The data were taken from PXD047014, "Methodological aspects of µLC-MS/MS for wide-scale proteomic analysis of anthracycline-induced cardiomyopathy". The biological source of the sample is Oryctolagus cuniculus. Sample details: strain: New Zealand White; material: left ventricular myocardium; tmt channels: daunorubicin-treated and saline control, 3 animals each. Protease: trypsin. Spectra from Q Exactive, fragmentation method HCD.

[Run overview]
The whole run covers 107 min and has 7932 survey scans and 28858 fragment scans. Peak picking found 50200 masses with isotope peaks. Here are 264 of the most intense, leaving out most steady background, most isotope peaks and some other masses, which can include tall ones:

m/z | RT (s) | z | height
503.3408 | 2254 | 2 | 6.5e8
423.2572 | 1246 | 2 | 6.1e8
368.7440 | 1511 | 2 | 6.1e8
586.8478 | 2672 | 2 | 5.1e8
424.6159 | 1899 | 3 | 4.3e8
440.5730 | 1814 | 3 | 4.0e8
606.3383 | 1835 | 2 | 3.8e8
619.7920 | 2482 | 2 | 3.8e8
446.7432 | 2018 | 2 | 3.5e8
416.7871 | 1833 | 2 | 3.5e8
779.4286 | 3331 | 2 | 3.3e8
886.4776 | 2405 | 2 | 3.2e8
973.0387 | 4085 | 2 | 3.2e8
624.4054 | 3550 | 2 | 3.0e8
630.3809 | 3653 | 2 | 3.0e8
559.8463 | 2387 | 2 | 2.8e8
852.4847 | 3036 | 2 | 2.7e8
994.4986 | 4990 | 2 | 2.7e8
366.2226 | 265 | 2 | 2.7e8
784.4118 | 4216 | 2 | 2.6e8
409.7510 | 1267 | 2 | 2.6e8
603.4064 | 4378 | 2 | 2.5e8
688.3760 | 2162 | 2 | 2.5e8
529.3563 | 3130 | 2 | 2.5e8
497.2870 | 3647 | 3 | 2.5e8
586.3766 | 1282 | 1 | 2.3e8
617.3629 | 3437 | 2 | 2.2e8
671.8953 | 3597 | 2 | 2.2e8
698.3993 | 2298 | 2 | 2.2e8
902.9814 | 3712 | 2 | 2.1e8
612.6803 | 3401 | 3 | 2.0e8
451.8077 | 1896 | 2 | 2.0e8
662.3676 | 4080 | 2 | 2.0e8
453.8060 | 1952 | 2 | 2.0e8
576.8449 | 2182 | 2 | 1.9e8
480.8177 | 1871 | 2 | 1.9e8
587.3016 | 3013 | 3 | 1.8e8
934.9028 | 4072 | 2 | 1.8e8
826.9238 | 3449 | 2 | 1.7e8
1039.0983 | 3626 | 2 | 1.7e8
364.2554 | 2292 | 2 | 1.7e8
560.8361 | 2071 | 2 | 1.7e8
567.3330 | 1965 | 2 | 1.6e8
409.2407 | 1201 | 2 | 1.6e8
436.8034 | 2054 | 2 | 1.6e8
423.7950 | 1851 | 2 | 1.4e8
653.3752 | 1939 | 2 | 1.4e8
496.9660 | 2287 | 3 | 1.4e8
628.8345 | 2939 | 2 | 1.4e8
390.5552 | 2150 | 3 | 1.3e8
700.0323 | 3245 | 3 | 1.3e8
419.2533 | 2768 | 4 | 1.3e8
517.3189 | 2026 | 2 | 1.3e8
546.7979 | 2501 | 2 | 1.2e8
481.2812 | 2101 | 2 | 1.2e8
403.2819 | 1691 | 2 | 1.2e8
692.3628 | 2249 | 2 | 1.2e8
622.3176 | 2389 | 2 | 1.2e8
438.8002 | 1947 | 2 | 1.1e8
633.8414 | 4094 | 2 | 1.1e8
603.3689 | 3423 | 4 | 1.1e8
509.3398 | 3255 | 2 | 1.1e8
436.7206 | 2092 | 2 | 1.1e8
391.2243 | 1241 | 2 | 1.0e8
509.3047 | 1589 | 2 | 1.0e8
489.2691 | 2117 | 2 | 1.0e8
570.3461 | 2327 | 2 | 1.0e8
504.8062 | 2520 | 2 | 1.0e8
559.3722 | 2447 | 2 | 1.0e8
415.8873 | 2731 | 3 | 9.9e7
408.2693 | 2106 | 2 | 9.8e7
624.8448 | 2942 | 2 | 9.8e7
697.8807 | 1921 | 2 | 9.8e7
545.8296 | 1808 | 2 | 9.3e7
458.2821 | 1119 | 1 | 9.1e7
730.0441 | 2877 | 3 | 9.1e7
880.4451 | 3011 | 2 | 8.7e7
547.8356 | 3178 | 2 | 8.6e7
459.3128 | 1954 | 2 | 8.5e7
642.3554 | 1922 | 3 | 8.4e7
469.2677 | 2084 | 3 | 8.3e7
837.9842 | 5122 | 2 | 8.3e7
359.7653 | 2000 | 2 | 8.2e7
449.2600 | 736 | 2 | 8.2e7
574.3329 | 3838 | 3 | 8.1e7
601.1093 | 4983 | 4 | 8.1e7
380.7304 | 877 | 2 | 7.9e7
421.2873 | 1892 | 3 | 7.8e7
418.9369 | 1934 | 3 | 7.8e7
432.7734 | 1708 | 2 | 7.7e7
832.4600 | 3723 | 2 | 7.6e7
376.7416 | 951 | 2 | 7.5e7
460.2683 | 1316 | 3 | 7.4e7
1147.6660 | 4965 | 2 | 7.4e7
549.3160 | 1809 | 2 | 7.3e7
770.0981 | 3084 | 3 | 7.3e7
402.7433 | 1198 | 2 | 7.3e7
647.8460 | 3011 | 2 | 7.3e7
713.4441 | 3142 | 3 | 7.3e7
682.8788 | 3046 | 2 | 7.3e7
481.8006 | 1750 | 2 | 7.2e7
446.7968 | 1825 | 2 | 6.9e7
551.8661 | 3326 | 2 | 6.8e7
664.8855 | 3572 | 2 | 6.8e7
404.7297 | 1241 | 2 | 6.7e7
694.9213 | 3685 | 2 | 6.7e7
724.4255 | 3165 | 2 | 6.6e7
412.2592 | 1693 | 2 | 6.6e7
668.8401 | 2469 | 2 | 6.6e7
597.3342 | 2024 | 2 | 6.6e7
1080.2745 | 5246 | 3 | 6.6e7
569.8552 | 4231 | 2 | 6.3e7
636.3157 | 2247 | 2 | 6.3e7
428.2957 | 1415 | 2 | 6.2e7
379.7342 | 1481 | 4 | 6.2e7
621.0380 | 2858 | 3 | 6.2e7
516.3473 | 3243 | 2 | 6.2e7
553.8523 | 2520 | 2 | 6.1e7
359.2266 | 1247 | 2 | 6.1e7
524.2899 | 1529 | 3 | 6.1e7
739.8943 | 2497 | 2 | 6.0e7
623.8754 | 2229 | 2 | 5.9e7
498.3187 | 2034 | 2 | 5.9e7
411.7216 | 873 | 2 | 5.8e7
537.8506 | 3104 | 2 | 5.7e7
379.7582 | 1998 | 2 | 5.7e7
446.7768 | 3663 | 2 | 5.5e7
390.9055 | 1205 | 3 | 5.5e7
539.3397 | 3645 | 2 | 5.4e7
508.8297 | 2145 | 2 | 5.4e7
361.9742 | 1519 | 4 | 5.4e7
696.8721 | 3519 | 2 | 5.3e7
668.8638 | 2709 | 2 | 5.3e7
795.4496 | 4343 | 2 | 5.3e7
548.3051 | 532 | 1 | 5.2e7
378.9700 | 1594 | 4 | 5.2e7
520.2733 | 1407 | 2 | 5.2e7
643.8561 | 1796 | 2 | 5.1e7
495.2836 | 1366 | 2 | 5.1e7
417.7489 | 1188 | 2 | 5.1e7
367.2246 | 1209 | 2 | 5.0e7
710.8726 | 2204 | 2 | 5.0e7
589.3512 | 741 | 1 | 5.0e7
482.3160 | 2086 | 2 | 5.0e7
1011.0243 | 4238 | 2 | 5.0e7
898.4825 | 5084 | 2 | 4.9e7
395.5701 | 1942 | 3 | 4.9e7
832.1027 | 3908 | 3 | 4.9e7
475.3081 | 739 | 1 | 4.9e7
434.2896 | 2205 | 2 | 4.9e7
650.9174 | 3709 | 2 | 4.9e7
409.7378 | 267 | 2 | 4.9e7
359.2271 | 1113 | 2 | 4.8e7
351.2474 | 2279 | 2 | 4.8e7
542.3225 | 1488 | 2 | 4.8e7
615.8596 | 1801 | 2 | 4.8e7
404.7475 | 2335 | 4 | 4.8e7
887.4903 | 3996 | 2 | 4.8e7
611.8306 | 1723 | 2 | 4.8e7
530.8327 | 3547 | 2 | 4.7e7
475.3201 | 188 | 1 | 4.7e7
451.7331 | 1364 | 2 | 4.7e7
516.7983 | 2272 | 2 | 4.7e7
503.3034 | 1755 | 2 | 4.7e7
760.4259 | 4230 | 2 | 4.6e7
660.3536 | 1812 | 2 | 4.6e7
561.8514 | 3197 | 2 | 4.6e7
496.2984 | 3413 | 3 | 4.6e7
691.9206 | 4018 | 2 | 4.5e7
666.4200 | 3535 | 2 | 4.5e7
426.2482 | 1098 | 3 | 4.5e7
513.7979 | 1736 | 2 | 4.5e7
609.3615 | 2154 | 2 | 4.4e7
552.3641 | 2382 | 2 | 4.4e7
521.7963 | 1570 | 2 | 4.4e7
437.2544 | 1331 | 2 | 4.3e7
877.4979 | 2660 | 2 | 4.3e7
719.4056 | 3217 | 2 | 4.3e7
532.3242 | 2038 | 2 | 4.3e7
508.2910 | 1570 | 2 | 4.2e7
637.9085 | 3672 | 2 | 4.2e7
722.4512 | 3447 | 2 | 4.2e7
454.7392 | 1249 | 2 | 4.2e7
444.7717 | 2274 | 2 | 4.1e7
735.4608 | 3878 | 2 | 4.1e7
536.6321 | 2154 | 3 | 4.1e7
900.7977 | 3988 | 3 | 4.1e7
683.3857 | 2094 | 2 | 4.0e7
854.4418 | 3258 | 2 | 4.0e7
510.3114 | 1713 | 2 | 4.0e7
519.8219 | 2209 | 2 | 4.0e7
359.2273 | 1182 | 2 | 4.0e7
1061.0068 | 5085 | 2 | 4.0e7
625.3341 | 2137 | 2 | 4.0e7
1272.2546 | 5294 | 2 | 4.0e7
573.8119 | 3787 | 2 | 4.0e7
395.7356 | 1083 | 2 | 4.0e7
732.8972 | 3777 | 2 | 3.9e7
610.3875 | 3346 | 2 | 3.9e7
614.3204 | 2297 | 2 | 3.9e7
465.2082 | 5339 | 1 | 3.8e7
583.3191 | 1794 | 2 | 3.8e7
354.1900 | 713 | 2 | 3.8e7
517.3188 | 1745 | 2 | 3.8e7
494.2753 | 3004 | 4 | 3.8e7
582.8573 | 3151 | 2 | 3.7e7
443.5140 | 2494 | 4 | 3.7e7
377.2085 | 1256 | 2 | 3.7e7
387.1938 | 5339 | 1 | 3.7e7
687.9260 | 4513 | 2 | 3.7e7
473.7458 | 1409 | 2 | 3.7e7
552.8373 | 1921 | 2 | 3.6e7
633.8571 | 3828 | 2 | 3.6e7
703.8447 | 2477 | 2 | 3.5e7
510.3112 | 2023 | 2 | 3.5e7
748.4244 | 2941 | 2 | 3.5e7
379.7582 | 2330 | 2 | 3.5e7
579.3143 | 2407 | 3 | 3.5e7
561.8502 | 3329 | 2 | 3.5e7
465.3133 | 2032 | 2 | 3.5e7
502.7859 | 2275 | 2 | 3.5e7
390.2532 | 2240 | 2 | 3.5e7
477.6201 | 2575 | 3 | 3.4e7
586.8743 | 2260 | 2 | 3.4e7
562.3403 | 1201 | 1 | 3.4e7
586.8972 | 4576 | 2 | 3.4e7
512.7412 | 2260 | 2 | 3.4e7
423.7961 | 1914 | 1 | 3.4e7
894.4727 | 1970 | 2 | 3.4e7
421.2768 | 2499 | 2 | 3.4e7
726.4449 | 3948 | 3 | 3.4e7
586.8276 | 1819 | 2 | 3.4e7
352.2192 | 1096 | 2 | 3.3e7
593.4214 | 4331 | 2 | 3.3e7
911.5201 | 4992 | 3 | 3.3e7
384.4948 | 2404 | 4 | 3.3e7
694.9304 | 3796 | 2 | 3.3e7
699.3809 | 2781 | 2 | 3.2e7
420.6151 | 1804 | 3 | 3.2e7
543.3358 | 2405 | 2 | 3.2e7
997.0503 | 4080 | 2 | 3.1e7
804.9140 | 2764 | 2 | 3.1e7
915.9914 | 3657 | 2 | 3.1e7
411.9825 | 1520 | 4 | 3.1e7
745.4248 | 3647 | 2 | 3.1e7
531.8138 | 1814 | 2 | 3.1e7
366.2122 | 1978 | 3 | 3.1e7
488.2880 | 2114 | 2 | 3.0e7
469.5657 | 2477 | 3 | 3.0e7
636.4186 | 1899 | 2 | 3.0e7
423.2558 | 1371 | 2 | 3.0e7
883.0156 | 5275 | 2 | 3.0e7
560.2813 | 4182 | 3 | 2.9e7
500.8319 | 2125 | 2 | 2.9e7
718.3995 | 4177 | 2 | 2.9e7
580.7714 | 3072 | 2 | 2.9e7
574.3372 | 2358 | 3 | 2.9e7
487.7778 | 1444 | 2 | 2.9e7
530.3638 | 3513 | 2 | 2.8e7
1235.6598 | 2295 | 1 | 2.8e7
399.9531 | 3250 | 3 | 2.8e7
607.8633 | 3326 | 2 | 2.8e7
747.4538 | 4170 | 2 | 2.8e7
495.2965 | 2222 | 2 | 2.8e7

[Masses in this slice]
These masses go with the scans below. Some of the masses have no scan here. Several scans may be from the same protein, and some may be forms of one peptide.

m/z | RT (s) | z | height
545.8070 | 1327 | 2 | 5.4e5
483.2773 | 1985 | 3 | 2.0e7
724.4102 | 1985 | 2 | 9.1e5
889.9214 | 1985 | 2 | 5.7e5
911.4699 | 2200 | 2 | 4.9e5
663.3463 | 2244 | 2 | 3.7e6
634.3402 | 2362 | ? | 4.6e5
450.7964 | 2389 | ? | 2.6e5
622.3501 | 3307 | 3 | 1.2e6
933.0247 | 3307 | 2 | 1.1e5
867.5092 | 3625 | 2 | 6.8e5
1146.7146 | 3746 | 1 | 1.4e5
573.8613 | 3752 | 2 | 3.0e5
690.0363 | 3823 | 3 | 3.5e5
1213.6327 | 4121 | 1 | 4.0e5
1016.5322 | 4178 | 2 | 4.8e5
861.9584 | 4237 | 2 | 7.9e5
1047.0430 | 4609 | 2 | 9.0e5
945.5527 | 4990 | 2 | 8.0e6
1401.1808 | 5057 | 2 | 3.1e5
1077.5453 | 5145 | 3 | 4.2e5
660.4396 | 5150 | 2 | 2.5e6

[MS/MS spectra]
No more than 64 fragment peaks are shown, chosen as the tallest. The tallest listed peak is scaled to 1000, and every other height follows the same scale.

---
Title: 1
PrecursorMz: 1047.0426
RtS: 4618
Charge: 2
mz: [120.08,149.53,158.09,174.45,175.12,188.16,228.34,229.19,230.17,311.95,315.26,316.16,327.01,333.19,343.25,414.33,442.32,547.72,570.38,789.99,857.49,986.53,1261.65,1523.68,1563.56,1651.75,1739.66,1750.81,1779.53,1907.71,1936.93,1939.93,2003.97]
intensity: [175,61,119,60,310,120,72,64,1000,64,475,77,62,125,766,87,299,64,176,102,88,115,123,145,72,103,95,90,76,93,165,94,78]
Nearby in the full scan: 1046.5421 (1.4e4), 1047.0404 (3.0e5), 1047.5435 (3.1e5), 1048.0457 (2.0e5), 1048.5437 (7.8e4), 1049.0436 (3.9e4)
Potential peptides:
1. (+229.16)-IVQSAEEFQEQLESAR: 0.99
Protein: Methylcrotonoyl-CoA carboxylase subunit alpha, mitochondrial (MCCC1, G1T379)
Explained peaks: 230.17 is cleaved tag, 343.25 is b1+, 315.26 is a1+, 175.12 is y1+, 442.32 is b2+, 570.38 is b3+, 120.08 is Imm-F, 333.19 is y3+, 1261.65 is b9+, 158.09 is y1-NH3+, 986.53 is b7+, 1651.75 is y14+, 1750.81 is y15+, 857.49 is b6+, 414.33 is a2+, 316.16 is y3-NH3+

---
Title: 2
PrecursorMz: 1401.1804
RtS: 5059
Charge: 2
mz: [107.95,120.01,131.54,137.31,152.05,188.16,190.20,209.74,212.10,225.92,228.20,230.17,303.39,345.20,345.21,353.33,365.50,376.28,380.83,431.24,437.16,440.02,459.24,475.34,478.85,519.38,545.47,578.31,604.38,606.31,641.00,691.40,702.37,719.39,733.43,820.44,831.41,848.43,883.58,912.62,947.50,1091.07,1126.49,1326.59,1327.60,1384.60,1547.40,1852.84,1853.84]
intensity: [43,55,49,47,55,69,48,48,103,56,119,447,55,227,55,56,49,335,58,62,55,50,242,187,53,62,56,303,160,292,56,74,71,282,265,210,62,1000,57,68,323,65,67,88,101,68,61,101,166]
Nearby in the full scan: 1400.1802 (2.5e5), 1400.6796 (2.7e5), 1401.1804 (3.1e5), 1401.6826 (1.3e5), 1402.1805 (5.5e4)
Potential peptides:
1. (+229.16)-DNFLEVPNLSDSLC(+45.99)EDEEVK(+229.16) isolated at M+2: 0.95
Protein: Protein phosphatase 1 regulatory subunit 3A (PPP1R3A, Q00756)
Explained peaks: 848.43 is b5+, 230.17 is cleaved tag, 376.28 is y1+, 947.50 is b6+, 578.31 is a3+, 606.31 is b3+, 719.39 is b4+, 733.43 is y4+, 459.24 is b2+, 345.20 is b1+, 820.44 is a5+, 475.34 is y2+, 1853.84 is y14+ M+1, 604.38 is y3+, 212.10 is internal PN, 1852.84 is y14+, 691.40 is a4+, 702.37 is b4-NH3+, 1126.49 is y7+, 831.41 is b5-NH3+, 431.24 is a2+

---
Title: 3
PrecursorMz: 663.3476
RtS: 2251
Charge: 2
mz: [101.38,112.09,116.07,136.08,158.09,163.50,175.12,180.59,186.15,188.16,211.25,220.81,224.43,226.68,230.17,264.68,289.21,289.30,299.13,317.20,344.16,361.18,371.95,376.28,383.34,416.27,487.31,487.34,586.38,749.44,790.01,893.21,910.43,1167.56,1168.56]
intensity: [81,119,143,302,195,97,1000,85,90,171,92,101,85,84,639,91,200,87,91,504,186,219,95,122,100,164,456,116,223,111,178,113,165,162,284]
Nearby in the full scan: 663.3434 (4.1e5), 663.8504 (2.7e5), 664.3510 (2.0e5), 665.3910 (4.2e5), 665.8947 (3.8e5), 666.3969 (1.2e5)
Potential peptides:
1. (+229.16)-SVAVYSEADR: 0.99
Protein: Methylcrotonoyl-CoA carboxylase subunit alpha, mitochondrial (MCCC1, G1T379)
Explained peaks: 175.12 is y1+, 230.17 is cleaved tag, 317.20 is b1+, 487.31 is b3+, 136.08 is Imm-Y, 586.38 is b4+, 361.18 is y3+, 289.21 is a1+, 158.09 is y1-NH3+, 344.16 is y3-NH3+, 910.43 is y8+, 416.27 is b2+, 112.09 is Imm-R-NH3, 749.44 is b5+

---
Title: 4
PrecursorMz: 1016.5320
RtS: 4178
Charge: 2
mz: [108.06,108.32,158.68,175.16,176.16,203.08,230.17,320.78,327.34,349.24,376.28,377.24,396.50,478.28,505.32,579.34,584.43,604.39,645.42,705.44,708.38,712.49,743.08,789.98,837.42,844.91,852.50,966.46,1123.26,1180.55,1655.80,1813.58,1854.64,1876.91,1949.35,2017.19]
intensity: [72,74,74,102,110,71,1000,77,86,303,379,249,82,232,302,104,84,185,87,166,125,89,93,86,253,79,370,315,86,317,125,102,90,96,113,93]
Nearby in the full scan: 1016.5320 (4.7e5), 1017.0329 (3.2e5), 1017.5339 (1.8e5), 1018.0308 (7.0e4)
Potential peptides:
1. (+229.16)-FTTEEEVDFTVEK(+229.16): 0.99
Protein: Copine-1 (CPNE1, A0A5F9C7C8)
Explained peaks: 230.17 is cleaved tag, 376.28 is y1+, 852.50 is y5+, 1180.55 is b8+, 966.46 is b6+, 349.24 is a1+, 505.32 is y2+, 837.42 is b5+, 377.24 is b1+, 478.28 is b2+, 604.39 is y3+, 705.44 is y4+, 1655.80 is y12+, 708.38 is b4+, 579.34 is b3+

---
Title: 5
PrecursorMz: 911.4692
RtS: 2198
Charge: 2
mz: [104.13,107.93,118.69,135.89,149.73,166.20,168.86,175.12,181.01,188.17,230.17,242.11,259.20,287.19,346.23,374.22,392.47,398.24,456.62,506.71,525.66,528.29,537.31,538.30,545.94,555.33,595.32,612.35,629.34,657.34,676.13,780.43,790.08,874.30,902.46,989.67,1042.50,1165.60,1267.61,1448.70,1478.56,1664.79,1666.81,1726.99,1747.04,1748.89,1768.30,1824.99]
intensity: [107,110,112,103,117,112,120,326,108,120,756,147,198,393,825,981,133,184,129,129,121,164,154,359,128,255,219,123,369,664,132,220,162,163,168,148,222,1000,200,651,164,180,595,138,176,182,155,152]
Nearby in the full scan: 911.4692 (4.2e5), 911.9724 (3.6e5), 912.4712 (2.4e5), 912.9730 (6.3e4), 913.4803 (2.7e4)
Potential peptides:
1. (+229.16)-GSPGEP(+15.99)GSAGPAGPP(+15.99)GLR: 0.35
Protein: Collagen type I alpha 2 chain (COL1A2, G1T2Z5), if the peptide is right
Explained peaks: 1165.60 is y13+, 374.22 is b2+, 346.23 is a2+, 230.17 is cleaved tag, 657.34 is b5+, 1448.70 is y16+, 287.19 is b1+, 629.34 is a5+, 538.30 is y5-NH3+, 175.12 is y1+, 555.33 is y5+, 1042.50 is b10+, 780.43 is y8+, 595.32 is y6-NH3+, 1267.61 is b13+, 259.20 is a1+, 902.46 is prec-H2O++, 528.29 is b4+, 242.11 is internal SPG, 612.35 is y6+

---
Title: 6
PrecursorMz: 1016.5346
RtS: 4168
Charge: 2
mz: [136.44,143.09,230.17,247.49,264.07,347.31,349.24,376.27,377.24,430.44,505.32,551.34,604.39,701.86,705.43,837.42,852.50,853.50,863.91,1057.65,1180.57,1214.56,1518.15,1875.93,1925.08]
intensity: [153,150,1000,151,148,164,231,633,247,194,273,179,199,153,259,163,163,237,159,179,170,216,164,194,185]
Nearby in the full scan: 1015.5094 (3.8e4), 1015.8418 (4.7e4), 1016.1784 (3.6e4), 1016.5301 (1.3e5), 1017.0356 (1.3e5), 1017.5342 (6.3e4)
Same precursor as scan 4 and at about the same time. Shared peaks include that scan's b1+, b5+, b8+, y1+, y2+, y3+, y4+ and y5+.
Potential peptides:
1. (+229.16)-FTTEEEVDFTVEK(+229.16): 0.99
Protein: Copine-1 (CPNE1, A0A5F9C7C8)
Explained peaks: 230.17 is cleaved tag, 376.27 is y1+, 505.32 is y2+, 705.43 is y4+, 377.24 is b1+, 349.24 is a1+, 604.39 is y3+, 551.34 is a3+, 1180.57 is b8+, 852.50 is y5+, 837.42 is b5+

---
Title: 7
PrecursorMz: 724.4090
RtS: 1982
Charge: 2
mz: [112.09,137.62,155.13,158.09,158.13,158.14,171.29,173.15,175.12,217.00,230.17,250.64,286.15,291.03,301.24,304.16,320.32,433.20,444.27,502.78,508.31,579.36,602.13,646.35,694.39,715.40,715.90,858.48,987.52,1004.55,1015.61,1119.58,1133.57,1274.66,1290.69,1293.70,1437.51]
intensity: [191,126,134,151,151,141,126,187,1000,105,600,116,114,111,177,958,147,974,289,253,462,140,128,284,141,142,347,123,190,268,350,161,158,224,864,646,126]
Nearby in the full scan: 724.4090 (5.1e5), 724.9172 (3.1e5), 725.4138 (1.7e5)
Potential peptides:
1. (+229.16)-VDK(+229.16)VDEER: 0.90
Protein: Troponin I, cardiac muscle (TNNI3, P02646)
Explained peaks: 175.12 is y1+, 433.20 is y3+, 304.16 is y2+, 230.17 is cleaved tag, 508.31 is b5++, 1015.61 is b5+, 715.90 is prec-NH3++, 444.27 is b2+, 1004.55 is y6+, 502.78 is y6++, 112.09 is Imm-R-NH3, 987.52 is y6-NH3+, 301.24 is a1+, 1119.58 is y7+, 158.09 is y1-NH3+, 715.40 is prec-H2O++, 286.15 is y2-H2O+

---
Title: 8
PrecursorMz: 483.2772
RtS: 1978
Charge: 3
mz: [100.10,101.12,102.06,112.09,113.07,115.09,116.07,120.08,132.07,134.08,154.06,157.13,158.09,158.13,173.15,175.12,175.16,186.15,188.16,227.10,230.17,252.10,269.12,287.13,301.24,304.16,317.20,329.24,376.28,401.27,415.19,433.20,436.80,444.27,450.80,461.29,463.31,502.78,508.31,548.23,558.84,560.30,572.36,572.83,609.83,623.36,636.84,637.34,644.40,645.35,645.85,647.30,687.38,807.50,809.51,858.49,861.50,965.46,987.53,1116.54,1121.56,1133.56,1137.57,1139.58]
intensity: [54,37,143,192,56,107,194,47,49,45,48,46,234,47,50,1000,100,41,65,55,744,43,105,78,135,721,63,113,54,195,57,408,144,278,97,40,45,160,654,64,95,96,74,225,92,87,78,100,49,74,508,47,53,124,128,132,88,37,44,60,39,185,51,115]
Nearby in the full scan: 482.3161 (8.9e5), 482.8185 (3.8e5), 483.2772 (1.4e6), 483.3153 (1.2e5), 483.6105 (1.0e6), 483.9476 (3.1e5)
Same neutral mass as scan 7, in a different charge state and at about the same time. Shared peaks include that scan's b2+, b5++, y1+, y2+, y3+ and y6++.
Potential peptides:
1. (+229.16)-VDK(+229.16)VDEER: 0.99
Protein: Troponin I, cardiac muscle (TNNI3, P02646)
Explained peaks: 175.12 is y1+, 230.17 is cleaved tag, 304.16 is y2+, 508.31 is b5++, 433.20 is y3+, 444.27 is b2+, 158.09 is y1-NH3+, 572.83 is b6++, 401.27 is b3++, 112.09 is Imm-R-NH3, 502.78 is y6++, 102.06 is Imm-E, 301.24 is a1+, 329.24 is b1+, 450.80 is b4++, 560.30 is y7++, 287.13 is y2-NH3+, 572.36 is internal DK(+229.16)V, 548.23 is y4+, 415.19 is y3-H2O+, 687.38 is internal DK(+229.16)VD, 647.30 is y5+, 987.53 is y6-NH3+

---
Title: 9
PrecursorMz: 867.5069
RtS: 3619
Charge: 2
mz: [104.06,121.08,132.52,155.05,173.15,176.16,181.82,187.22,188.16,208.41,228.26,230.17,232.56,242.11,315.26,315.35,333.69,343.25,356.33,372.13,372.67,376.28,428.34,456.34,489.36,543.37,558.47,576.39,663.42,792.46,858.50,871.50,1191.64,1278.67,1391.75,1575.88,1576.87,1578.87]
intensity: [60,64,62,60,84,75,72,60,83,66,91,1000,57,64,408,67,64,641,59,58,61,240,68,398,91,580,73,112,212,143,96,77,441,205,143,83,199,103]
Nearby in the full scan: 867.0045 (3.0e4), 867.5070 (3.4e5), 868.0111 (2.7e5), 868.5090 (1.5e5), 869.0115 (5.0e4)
Potential peptides:
1. (+229.16)-LLSPGSSAESSLK(+229.16): 0.99
Protein: Protein phosphatase 1 regulatory subunit 3A (PPP1R3A, Q00756)
Explained peaks: 230.17 is cleaved tag, 343.25 is b1+, 543.37 is b3+, 1191.64 is y10+, 315.26 is a1+, 456.34 is b2+, 376.28 is y1+, 663.42 is y4+, 1278.67 is y11+, 1391.75 is y12+, 792.46 is y5+, 576.39 is y3+, 858.50 is prec-H2O++, 489.36 is y2+, 871.50 is b7+, 428.34 is a2+, 242.11 is internal SPG

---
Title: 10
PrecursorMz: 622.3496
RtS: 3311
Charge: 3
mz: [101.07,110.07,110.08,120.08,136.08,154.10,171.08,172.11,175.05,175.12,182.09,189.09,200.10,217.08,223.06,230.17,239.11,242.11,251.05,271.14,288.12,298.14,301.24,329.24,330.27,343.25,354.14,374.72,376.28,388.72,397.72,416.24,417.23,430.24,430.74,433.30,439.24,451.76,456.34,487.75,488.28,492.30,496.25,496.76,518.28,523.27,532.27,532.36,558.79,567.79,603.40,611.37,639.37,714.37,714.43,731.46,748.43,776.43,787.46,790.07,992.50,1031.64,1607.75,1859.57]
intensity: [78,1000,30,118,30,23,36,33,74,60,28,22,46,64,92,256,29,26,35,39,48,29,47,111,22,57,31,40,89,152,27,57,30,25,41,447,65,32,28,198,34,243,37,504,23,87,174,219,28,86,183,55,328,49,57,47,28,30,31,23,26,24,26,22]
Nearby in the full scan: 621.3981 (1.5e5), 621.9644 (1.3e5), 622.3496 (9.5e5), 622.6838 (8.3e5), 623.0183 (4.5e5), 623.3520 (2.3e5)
Potential peptides:
1. (+229.16)-VYFHTDAAQAVGK(+229.16): 0.99
Protein: Copine-1 (CPNE1, A0A5F9C7C8)
Explained peaks: 110.07 is Imm-H, 496.76 is b6++, 433.30 is y2+, 639.37 is b3+, 230.17 is cleaved tag, 492.30 is b2+, 532.36 is y3+, 487.75 is b6-H2O++, 603.40 is y4+, 532.27 is b7++, 388.72 is b4++, 120.08 is Imm-F, 329.24 is b1+, 376.28 is y1+, 523.27 is b7-H2O++, 567.79 is b8++, 101.07 is Imm-Q, 439.24 is b5++, 217.08 is internal TD, 714.43 is y5-NH3+, 611.37 is a3+, 288.12 is internal TDA, 731.46 is y5+, 301.24 is a1+, 200.10 is internal AQ, 271.14 is internal AAQ, 172.11 is internal AQ-CO, 354.14 is internal HTD, 136.08 is Imm-Y, 776.43 is b4+, 239.11 is internal HT, 558.79 is b8-H2O++, 748.43 is a4+, 992.50 is b6+, 430.24 is b5-H2O++, 189.09 is internal TD-CO

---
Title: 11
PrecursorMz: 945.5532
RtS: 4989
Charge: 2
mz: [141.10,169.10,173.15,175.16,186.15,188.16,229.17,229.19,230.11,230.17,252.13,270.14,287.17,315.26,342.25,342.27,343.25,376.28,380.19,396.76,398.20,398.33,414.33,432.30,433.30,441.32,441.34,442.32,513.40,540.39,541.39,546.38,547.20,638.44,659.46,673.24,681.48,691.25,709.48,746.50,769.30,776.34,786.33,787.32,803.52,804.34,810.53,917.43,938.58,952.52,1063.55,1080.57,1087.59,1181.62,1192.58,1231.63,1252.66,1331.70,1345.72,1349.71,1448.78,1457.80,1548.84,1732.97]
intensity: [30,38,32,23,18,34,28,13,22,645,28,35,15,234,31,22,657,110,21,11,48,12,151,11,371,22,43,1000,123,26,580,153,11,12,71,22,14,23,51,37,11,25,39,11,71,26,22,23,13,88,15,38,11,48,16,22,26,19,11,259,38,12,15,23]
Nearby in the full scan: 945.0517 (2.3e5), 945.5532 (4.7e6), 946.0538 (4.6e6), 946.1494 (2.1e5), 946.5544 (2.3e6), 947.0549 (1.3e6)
Potential peptides:
1. (+229.16)-LVVPATQC(+45.99)GSLIGK(+229.16): 0.99
Protein: Poly(rC)-binding protein 1 (PCBP1, O19048)
Explained peaks: 442.32 is b2+, 343.25 is b1+, 230.17 is cleaved tag, 541.39 is b3+, 433.30 is y2+, 1349.71 is y11+, 315.26 is a1+, 546.38 is y3+, 414.33 is a2+, 513.40 is a3+, 376.28 is y1+, 952.52 is y7+, 803.52 is y6+, 659.46 is y4+, 709.48 is b5+, 398.20 is internal PATQ, 1181.62 is y9+, 1080.57 is y8+, 169.10 is internal PA, 1448.78 is y12+, 746.50 is y5+, 270.14 is internal PAT, 141.10 is internal PA-CO, 252.13 is internal PAT-H2O, 1252.66 is y10+, 810.53 is b6+, 230.11 is internal TQ, 1231.63 is b10+, 1331.70 is y11-H2O+, 1063.55 is y8-NH3+, 681.48 is a5+, 938.58 is b7+, 1457.80 is b12+, 638.44 is b4+, 547.20 is internal PATQC(+45.99), 1087.59 is b8+

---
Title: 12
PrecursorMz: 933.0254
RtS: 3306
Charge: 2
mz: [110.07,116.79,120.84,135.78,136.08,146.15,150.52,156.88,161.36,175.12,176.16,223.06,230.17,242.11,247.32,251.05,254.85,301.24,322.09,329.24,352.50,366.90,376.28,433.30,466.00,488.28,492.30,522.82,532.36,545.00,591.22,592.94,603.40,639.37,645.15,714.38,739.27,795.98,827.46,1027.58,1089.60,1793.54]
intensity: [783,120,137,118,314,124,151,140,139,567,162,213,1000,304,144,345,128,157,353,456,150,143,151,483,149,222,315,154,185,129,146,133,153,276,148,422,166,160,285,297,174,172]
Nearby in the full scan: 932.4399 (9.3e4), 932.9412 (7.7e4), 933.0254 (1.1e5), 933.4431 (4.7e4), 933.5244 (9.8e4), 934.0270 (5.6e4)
Same neutral mass as scan 10, in a different charge state and at about the same time. Recurring here: that scan's b1+, b2+, b3+, y1+, y2+, y3+ and y4+.
Potential peptides:
1. (+229.16)-VYFHTDAAQAVGK(+229.16): 0.99
Protein: Copine-1 (CPNE1, A0A5F9C7C8)
Explained peaks: 230.17 is cleaved tag, 110.07 is Imm-H, 433.30 is y2+, 329.24 is b1+, 492.30 is b2+, 136.08 is Imm-Y, 639.37 is b3+, 532.36 is y3+, 1089.60 is y9+, 301.24 is a1+, 603.40 is y4+, 376.28 is y1+

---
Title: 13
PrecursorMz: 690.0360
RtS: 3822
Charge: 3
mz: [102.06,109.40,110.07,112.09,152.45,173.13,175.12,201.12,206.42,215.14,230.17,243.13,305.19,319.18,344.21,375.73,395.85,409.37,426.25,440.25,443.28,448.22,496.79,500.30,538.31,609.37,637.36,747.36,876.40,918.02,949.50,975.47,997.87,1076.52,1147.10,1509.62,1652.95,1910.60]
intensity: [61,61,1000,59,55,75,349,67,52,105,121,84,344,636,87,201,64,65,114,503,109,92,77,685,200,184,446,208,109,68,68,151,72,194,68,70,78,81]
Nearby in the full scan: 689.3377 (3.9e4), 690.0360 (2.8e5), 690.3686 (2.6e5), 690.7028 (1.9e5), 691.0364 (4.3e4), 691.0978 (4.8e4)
Potential peptides:
1. (+229.16)-NVGHLEITVEGIEASDR: 0.99
Protein: Protein phosphatase 1 regulatory subunit 3A (PPP1R3A, Q00756)
Explained peaks: 110.07 is Imm-H, 500.30 is b3+, 319.18 is b4++, 440.25 is b6++, 637.36 is b4+, 175.12 is y1+, 747.36 is y7+, 375.73 is b5++, 538.31 is b8-H2O++, 1076.52 is y10+, 609.37 is a4+, 975.47 is y9+, 230.17 is cleaved tag, 426.25 is b2-NH3+, 443.28 is b2+, 876.40 is y8+, 215.14 is internal IT, 448.22 is y4+, 344.21 is b1+, 243.13 is internal LE, 496.79 is b7++, 173.13 is internal TV-CO, 201.12 is internal TV, 102.06 is Imm-E, 112.09 is Imm-R-NH3

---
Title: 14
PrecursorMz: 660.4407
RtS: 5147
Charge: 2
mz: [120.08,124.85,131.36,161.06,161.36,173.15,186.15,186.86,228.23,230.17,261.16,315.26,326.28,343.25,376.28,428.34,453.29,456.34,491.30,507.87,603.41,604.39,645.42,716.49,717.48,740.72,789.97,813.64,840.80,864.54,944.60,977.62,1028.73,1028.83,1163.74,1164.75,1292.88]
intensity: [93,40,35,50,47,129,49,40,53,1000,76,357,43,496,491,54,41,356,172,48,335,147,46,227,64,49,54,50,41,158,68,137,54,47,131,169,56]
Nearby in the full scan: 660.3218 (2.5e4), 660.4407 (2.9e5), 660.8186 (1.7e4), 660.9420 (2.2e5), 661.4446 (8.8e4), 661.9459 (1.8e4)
Potential peptides:
1. (+229.16)-LLFLIDK(+229.16): 0.90
Protein: Interferon-induced GTP-binding protein Mx1 (A0A5F9C4L7)
Explained peaks: 230.17 is cleaved tag, 343.25 is b1+, 376.28 is y1+, 315.26 is a1+, 456.34 is b2+, 603.41 is b3+, 716.49 is b4+, 491.30 is y2+, 864.54 is y5+, 604.39 is y3+, 977.62 is y6+, 120.08 is Imm-F, 261.16 is internal LF, 944.60 is b6+, 717.48 is y4+, 428.34 is a2+

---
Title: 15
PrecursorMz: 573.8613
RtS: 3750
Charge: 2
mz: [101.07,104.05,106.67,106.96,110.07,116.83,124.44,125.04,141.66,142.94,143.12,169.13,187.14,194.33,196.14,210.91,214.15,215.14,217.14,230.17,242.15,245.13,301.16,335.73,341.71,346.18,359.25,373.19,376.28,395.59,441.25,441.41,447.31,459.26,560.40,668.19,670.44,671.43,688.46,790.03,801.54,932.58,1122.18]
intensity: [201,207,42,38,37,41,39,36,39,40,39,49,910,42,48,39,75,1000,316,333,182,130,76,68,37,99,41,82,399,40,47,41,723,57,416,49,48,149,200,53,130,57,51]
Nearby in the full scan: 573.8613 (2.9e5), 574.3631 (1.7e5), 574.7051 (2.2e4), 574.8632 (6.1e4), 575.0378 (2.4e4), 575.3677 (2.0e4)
Potential peptides:
1. TLMLQIAK(+229.16): 0.99
Protein: Troponin I, cardiac muscle (TNNI3, P02646)
Explained peaks: 215.14 is b2+, 187.14 is a2+, 447.31 is y2+, 560.40 is y3+, 376.28 is y1+, 230.17 is cleaved tag, 217.14 is internal LM-CO, 104.05 is Imm-M, 101.07 is Imm-Q, 688.46 is y4+, 242.15 is internal LQ, 671.43 is y4-NH3+, 801.54 is y5+, 245.13 is internal LM, 346.18 is b3+, 373.19 is internal MLQ, 214.15 is internal LQ-CO, 932.58 is y6+, 459.26 is b4+, 670.44 is y4-H2O+, 441.25 is b4-H2O+, 359.25 is y1-NH3+

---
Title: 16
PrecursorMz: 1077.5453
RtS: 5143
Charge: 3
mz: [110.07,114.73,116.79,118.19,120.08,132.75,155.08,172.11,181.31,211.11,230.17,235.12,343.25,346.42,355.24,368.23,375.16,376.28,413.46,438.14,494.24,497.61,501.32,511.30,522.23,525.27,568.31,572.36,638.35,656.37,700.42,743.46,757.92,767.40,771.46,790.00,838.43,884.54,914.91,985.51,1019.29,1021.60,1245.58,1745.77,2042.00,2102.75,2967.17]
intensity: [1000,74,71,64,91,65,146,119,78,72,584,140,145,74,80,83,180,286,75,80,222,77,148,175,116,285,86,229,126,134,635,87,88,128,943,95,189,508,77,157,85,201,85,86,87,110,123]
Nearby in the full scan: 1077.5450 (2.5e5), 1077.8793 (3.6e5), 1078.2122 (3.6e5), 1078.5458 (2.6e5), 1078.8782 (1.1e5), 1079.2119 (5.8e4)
Potential peptides:
1. (+229.16)-ISAAQAIHPGYGFLSENMEFAELC(+45.99)K(+229.16): 0.99
Protein: Methylcrotonoyl-CoA carboxylase subunit alpha, mitochondrial (MCCC1, G1T379)
Explained peaks: 110.07 is Imm-H, 771.46 is b6+, 700.42 is b5+, 230.17 is cleaved tag, 884.54 is b7+, 376.28 is y1+, 525.27 is y2+, 572.36 is b4+, 1021.60 is b8+, 838.43 is y5+, 375.16 is internal PGYG, 511.30 is b8++, 985.51 is y6+, 501.32 is b3+, 155.08 is internal PG, 343.25 is b1+, 235.12 is internal HP, 767.40 is y4+, 638.35 is y3+, 522.23 is internal PGYGF, 120.08 is Imm-F, 743.46 is a6+, 1245.58 is y8+

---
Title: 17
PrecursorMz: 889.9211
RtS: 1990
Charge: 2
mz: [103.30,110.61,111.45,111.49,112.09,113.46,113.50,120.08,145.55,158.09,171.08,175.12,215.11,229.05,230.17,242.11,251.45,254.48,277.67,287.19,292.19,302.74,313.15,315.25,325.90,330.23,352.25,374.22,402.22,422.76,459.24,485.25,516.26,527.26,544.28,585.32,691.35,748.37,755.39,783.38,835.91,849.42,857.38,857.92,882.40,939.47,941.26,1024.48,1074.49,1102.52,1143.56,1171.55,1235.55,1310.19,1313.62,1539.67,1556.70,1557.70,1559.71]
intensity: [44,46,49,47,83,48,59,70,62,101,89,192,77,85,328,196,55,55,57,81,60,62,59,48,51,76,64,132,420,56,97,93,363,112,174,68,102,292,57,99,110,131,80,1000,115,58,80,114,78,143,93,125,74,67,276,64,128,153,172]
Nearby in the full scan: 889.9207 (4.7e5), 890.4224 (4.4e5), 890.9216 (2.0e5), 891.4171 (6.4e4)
Potential peptides:
1. (+229.16)-GDGGPP(+15.99)GM(+15.99)TGFP(+15.99)GAAGR: 0.70
Protein: Collagen type I alpha 2 chain (COL1A2, G1T2Z5), if the peptide is right
Explained peaks: 857.92 is prec-CH4SO++, 402.22 is b2+, 516.26 is b4+, 230.17 is cleaved tag, 748.37 is y8+, 1313.62 is y15-CH4SO+, 242.11 is internal P(+15.99)GA, 175.12 is y1+, 544.28 is y6+, 1102.52 is y12-CH4SO+, 374.22 is a2+, 849.42 is y9+, 1171.55 is b11-CH4SO+, 1024.48 is b10-CH4SO+, 527.26 is y6-NH3+, 691.35 is y7+, 158.09 is y1-NH3+, 783.38 is b7+, 459.24 is b3+, 112.09 is Imm-R-NH3, 287.19 is b1+, 215.11 is y2-NH3+, 1235.55 is b11+, 120.08 is Imm-F, 313.15 is internal P(+15.99)GAA, 755.39 is a7+

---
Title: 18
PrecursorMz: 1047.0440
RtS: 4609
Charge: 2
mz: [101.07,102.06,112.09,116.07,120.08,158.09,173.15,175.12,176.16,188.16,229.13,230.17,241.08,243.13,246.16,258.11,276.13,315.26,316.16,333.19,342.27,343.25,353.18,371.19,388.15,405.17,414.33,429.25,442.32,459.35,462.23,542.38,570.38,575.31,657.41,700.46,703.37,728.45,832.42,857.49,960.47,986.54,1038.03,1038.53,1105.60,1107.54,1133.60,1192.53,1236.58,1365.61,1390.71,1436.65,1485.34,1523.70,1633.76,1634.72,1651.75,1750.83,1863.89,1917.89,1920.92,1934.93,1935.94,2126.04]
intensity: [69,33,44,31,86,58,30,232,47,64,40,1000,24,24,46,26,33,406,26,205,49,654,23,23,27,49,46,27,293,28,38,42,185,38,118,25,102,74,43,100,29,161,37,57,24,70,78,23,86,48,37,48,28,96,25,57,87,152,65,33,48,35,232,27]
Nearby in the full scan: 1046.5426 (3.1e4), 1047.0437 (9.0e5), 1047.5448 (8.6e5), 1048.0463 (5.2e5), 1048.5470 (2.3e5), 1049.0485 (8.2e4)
Same precursor as scan 1 and at about the same time. Recurring here: that scan's b2+, b3+, b6+, b7+, y1+, y3+, y14+ and y15+.
Potential peptides:
1. (+229.16)-IVQSAEEFQEQLESAR: 0.99
Protein: Methylcrotonoyl-CoA carboxylase subunit alpha, mitochondrial (MCCC1, G1T379)
Explained peaks: 230.17 is cleaved tag, 343.25 is b1+, 315.26 is a1+, 442.32 is b2+, 175.12 is y1+, 333.19 is y3+, 570.38 is b3+, 986.54 is b7+, 1750.83 is y15+, 657.41 is b4+, 703.37 is y6+, 857.49 is b6+, 1523.70 is y13+, 1651.75 is y14+, 120.08 is Imm-F, 1236.58 is y10+, 1133.60 is b8+, 728.45 is b5+, 1107.54 is y9+, 101.07 is Imm-Q, 158.09 is y1-NH3+, 1634.72 is y14-NH3+, 1038.53 is prec-NH3++, 405.17 is internal EFQ, 1365.61 is y11+, 1436.65 is y12+, 414.33 is a2+, 246.16 is y2+, 112.09 is Imm-R-NH3, 832.42 is y7+, 542.38 is a3+, 229.13 is y2-NH3+, 575.31 is y5+, 462.23 is y4+, 1038.03 is prec-H2O++, 1390.71 is b10+, 102.06 is Imm-E, 276.13 is internal FQ, 960.47 is y8+, 316.16 is y3-NH3+, 258.11 is internal QE, 700.46 is a5+, 243.13 is internal LE, 1105.60 is a8+, 353.18 is internal EQL-H2O, 371.19 is internal EQL

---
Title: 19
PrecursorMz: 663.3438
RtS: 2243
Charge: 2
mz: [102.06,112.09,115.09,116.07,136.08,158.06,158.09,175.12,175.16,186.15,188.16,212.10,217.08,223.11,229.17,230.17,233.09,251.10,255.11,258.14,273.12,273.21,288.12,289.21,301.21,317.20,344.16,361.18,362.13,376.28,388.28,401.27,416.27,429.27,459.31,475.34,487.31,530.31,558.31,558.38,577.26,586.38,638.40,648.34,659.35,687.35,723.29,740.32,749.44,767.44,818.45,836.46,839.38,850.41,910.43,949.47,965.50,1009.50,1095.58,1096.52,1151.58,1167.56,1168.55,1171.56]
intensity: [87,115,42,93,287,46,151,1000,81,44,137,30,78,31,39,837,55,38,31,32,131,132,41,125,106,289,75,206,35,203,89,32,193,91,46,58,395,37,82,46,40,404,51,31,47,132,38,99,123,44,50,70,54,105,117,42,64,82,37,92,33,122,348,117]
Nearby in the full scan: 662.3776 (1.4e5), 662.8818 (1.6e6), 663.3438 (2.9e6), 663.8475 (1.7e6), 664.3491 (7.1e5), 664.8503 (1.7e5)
The same precursor as scan 3 and at about the same time. Shared peaks include scan 3's b1+, b2+, b3+, b4+, b5+, y1+, y3+ and y8+.
Potential peptides:
1. (+229.16)-SVAVYSEADR: 0.90
Protein: Methylcrotonoyl-CoA carboxylase subunit alpha, mitochondrial (MCCC1, G1T379)
Explained peaks: 175.12 is y1+, 230.17 is cleaved tag, 586.38 is b4+, 487.31 is b3+, 317.20 is b1+, 136.08 is Imm-Y, 361.18 is y3+, 416.27 is b2+, 158.09 is y1-NH3+, 273.12 is y2-NH3+, 289.21 is a1+, 749.44 is b5+, 910.43 is y8+, 112.09 is Imm-R-NH3, 740.32 is y6+, 388.28 is a2+, 102.06 is Imm-E, 1009.50 is y9+, 217.08 is internal SE, 344.16 is y3-NH3+, 836.46 is b6+, 965.50 is b7+, 233.09 is internal YS-H2O, 839.38 is y7+, 818.45 is b6-H2O+, 558.38 is a4+, 459.31 is a3+, 288.12 is internal SEA, 577.26 is y5+, 251.10 is internal YS, 723.29 is y6-NH3+, 1151.58 is b9+, 223.11 is internal YS-CO

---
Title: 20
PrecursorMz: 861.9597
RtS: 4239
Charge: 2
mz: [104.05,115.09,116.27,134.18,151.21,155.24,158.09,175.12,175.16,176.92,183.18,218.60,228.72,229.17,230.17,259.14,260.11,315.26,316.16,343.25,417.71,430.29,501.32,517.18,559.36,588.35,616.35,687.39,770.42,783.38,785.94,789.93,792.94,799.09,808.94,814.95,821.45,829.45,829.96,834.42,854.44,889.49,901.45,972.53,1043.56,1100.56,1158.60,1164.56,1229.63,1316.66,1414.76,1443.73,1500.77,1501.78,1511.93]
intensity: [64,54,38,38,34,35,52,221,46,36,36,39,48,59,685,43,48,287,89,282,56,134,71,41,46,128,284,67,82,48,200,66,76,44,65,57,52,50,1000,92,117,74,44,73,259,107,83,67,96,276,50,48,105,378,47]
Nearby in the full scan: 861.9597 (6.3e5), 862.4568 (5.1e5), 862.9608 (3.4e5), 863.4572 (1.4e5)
Potential peptides:
1. (+229.16)-ISADAM(+15.99)MQALLGTR: 0.99
Protein: Troponin I, cardiac muscle (TNNI3, P02646)
Explained peaks: 829.96 is prec-CH4SO++, 230.17 is cleaved tag, 315.26 is a1+, 616.35 is b4+, 343.25 is b1+, 1316.66 is y13-CH4SO+, 1043.56 is y10-CH4SO+, 175.12 is y1+, 430.29 is b2+, 588.35 is a4+, 1100.56 is b9-CH4SO+, 1229.63 is y12-CH4SO+, 834.42 is b6+, 316.16 is y3-NH3+, 1158.60 is y11-CH4SO+, 770.42 is b6-CH4SO+, 889.49 is y8+, 972.53 is y9-CH4SO+, 501.32 is b3+, 687.39 is b5+, 1164.56 is b9+, 104.05 is Imm-M, 158.09 is y1-NH3+, 559.36 is y5+, 259.14 is y2-NH3+

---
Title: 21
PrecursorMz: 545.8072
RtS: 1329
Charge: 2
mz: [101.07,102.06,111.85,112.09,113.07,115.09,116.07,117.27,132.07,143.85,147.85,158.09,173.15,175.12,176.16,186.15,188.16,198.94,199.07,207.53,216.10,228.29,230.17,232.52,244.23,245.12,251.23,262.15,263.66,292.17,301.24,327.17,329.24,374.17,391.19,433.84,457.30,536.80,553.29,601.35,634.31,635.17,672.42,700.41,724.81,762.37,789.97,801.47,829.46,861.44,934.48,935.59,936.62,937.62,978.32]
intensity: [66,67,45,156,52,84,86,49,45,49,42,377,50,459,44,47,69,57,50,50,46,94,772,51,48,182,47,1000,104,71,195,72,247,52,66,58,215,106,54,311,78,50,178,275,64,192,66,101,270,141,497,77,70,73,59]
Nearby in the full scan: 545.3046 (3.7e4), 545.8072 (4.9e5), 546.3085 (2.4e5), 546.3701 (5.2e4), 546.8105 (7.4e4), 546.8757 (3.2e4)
Potential peptides:
1. (+229.16)-VQSGVESR: 0.85
Protein: Interferon-induced GTP-binding protein Mx1 (A0A5F9C4L7)
Explained peaks: 262.15 is y2+, 230.17 is cleaved tag, 175.12 is y1+, 158.09 is y1-NH3+, 601.35 is b4+, 700.41 is b5+, 829.46 is b6+, 329.24 is b1+, 457.30 is b2+, 301.24 is a1+, 762.37 is y7+, 245.12 is y2-NH3+, 672.42 is a5+, 112.09 is Imm-R-NH3, 536.80 is prec-H2O++, 801.47 is a6+, 634.31 is y6+, 102.06 is Imm-E, 101.07 is Imm-Q, 391.19 is y3+, 374.17 is y3-NH3+, 216.10 is internal QS

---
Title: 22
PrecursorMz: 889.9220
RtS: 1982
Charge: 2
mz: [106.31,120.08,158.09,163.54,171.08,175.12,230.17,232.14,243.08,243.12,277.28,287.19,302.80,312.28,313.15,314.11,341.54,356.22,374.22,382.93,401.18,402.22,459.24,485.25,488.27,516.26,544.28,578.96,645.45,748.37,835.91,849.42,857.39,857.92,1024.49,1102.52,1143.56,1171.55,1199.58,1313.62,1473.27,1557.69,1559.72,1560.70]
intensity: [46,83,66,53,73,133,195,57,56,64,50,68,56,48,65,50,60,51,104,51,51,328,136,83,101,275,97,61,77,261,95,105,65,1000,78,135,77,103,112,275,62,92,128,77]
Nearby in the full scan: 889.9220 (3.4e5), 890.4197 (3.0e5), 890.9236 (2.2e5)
Potential peptides:
1. (+229.16)-GDGGPP(+15.99)GM(+15.99)TGFP(+15.99)GAAGR: 0.50
2. (+229.16)-GDGGP(+15.99)P(+15.99)GMTGFP(+15.99)GAAGR: 0.20
Positional isomers that this scan does not fully resolve.
Protein: Collagen type I alpha 2 chain (COL1A2, G1T2Z5), if the peptide is right
Explained peaks (first sequence): 857.92 is prec-CH4SO++, 402.22 is b2+, 1313.62 is y15-CH4SO+, 516.26 is b4+, 748.37 is y8+, 230.17 is cleaved tag, 459.24 is b3+, 1102.52 is y12-CH4SO+, 175.12 is y1+, 1199.58 is y13-CH4SO+, 849.42 is y9+, 1171.55 is b11-CH4SO+, 488.27 is a4+, 544.28 is y6+, 120.08 is Imm-F, 1024.49 is b10-CH4SO+, 287.19 is b1+, 158.09 is y1-NH3+, 313.15 is internal P(+15.99)GAA, 232.14 is y2+

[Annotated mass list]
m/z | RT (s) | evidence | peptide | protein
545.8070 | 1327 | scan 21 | (+229.16)-VQSGVESR | Interferon-induced GTP-binding protein Mx1 (A0A5F9C4L7)
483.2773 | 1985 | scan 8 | (+229.16)-VDK(+229.16)VDEER | TNNI3
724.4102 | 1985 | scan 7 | (+229.16)-VDK(+229.16)VDEER | TNNI3
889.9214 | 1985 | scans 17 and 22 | (+229.16)-GDGGPP(+15.99)GM(+15.99)TGFP(+15.99)GAAGR (uncertain) | COL1A2, if the peptide is right
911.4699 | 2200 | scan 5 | (+229.16)-GSPGEP(+15.99)GSAGPAGPP(+15.99)GLR (only a guess) | COL1A2, if the peptide is right
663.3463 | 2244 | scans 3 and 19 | (+229.16)-SVAVYSEADR | MCCC1
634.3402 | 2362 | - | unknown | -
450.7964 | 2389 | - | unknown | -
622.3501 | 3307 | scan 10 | (+229.16)-VYFHTDAAQAVGK(+229.16) | CPNE1
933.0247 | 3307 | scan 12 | (+229.16)-VYFHTDAAQAVGK(+229.16) | CPNE1
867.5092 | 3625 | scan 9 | (+229.16)-LLSPGSSAESSLK(+229.16) | PPP1R3A
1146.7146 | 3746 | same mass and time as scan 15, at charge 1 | TLMLQIAK(+229.16) | TNNI3
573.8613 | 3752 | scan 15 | TLMLQIAK(+229.16) | TNNI3
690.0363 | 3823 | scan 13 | (+229.16)-NVGHLEITVEGIEASDR | PPP1R3A
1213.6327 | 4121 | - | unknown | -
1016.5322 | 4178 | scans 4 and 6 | (+229.16)-FTTEEEVDFTVEK(+229.16) | CPNE1
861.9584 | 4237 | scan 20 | (+229.16)-ISADAM(+15.99)MQALLGTR | TNNI3
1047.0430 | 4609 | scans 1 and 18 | (+229.16)-IVQSAEEFQEQLESAR | MCCC1
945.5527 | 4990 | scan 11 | (+229.16)-LVVPATQC(+45.99)GSLIGK(+229.16) | PCBP1
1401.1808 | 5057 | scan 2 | (+229.16)-DNFLEVPNLSDSLC(+45.99)EDEEVK(+229.16) isolated at M+2 | PPP1R3A
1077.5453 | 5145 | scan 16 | (+229.16)-ISAAQAIHPGYGFLSENMEFAELC(+45.99)K(+229.16) | MCCC1
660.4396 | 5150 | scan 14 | (+229.16)-LLFLIDK(+229.16) | Interferon-induced GTP-binding protein Mx1 (A0A5F9C4L7)

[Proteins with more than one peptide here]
- Scans 1, 3, 16, 18 and 19: 3 peptides of Methylcrotonoyl-CoA carboxylase subunit alpha, mitochondrial (MCCC1, G1T379). These scans cover residues 75-84, 119-143 and 217-232 of its 627 residues.
- Scans 2, 9 and 13: 3 peptides of Protein phosphatase 1 regulatory subunit 3A (PPP1R3A, Q00756). These scans cover residues 13-32, 375-387 and 540-556 of its 1109 residues.
- Scans 4, 6, 10 and 12: 2 peptides of Copine-1 (CPNE1, A0A5F9C7C8). These scans cover residues 222-234 and 408-420 of its 997 residues.
- Scans 7, 8, 15 and 20: 3 peptides of Troponin I, cardiac muscle (TNNI3, P02646). These scans cover residues 51-58, 104-111 and 150-163 of its 211 residues.
- Scans 14 and 21: 2 peptides of Interferon-induced GTP-binding protein Mx1 (A0A5F9C4L7). These scans cover residues 2-9 and 372-378 of its 695 residues.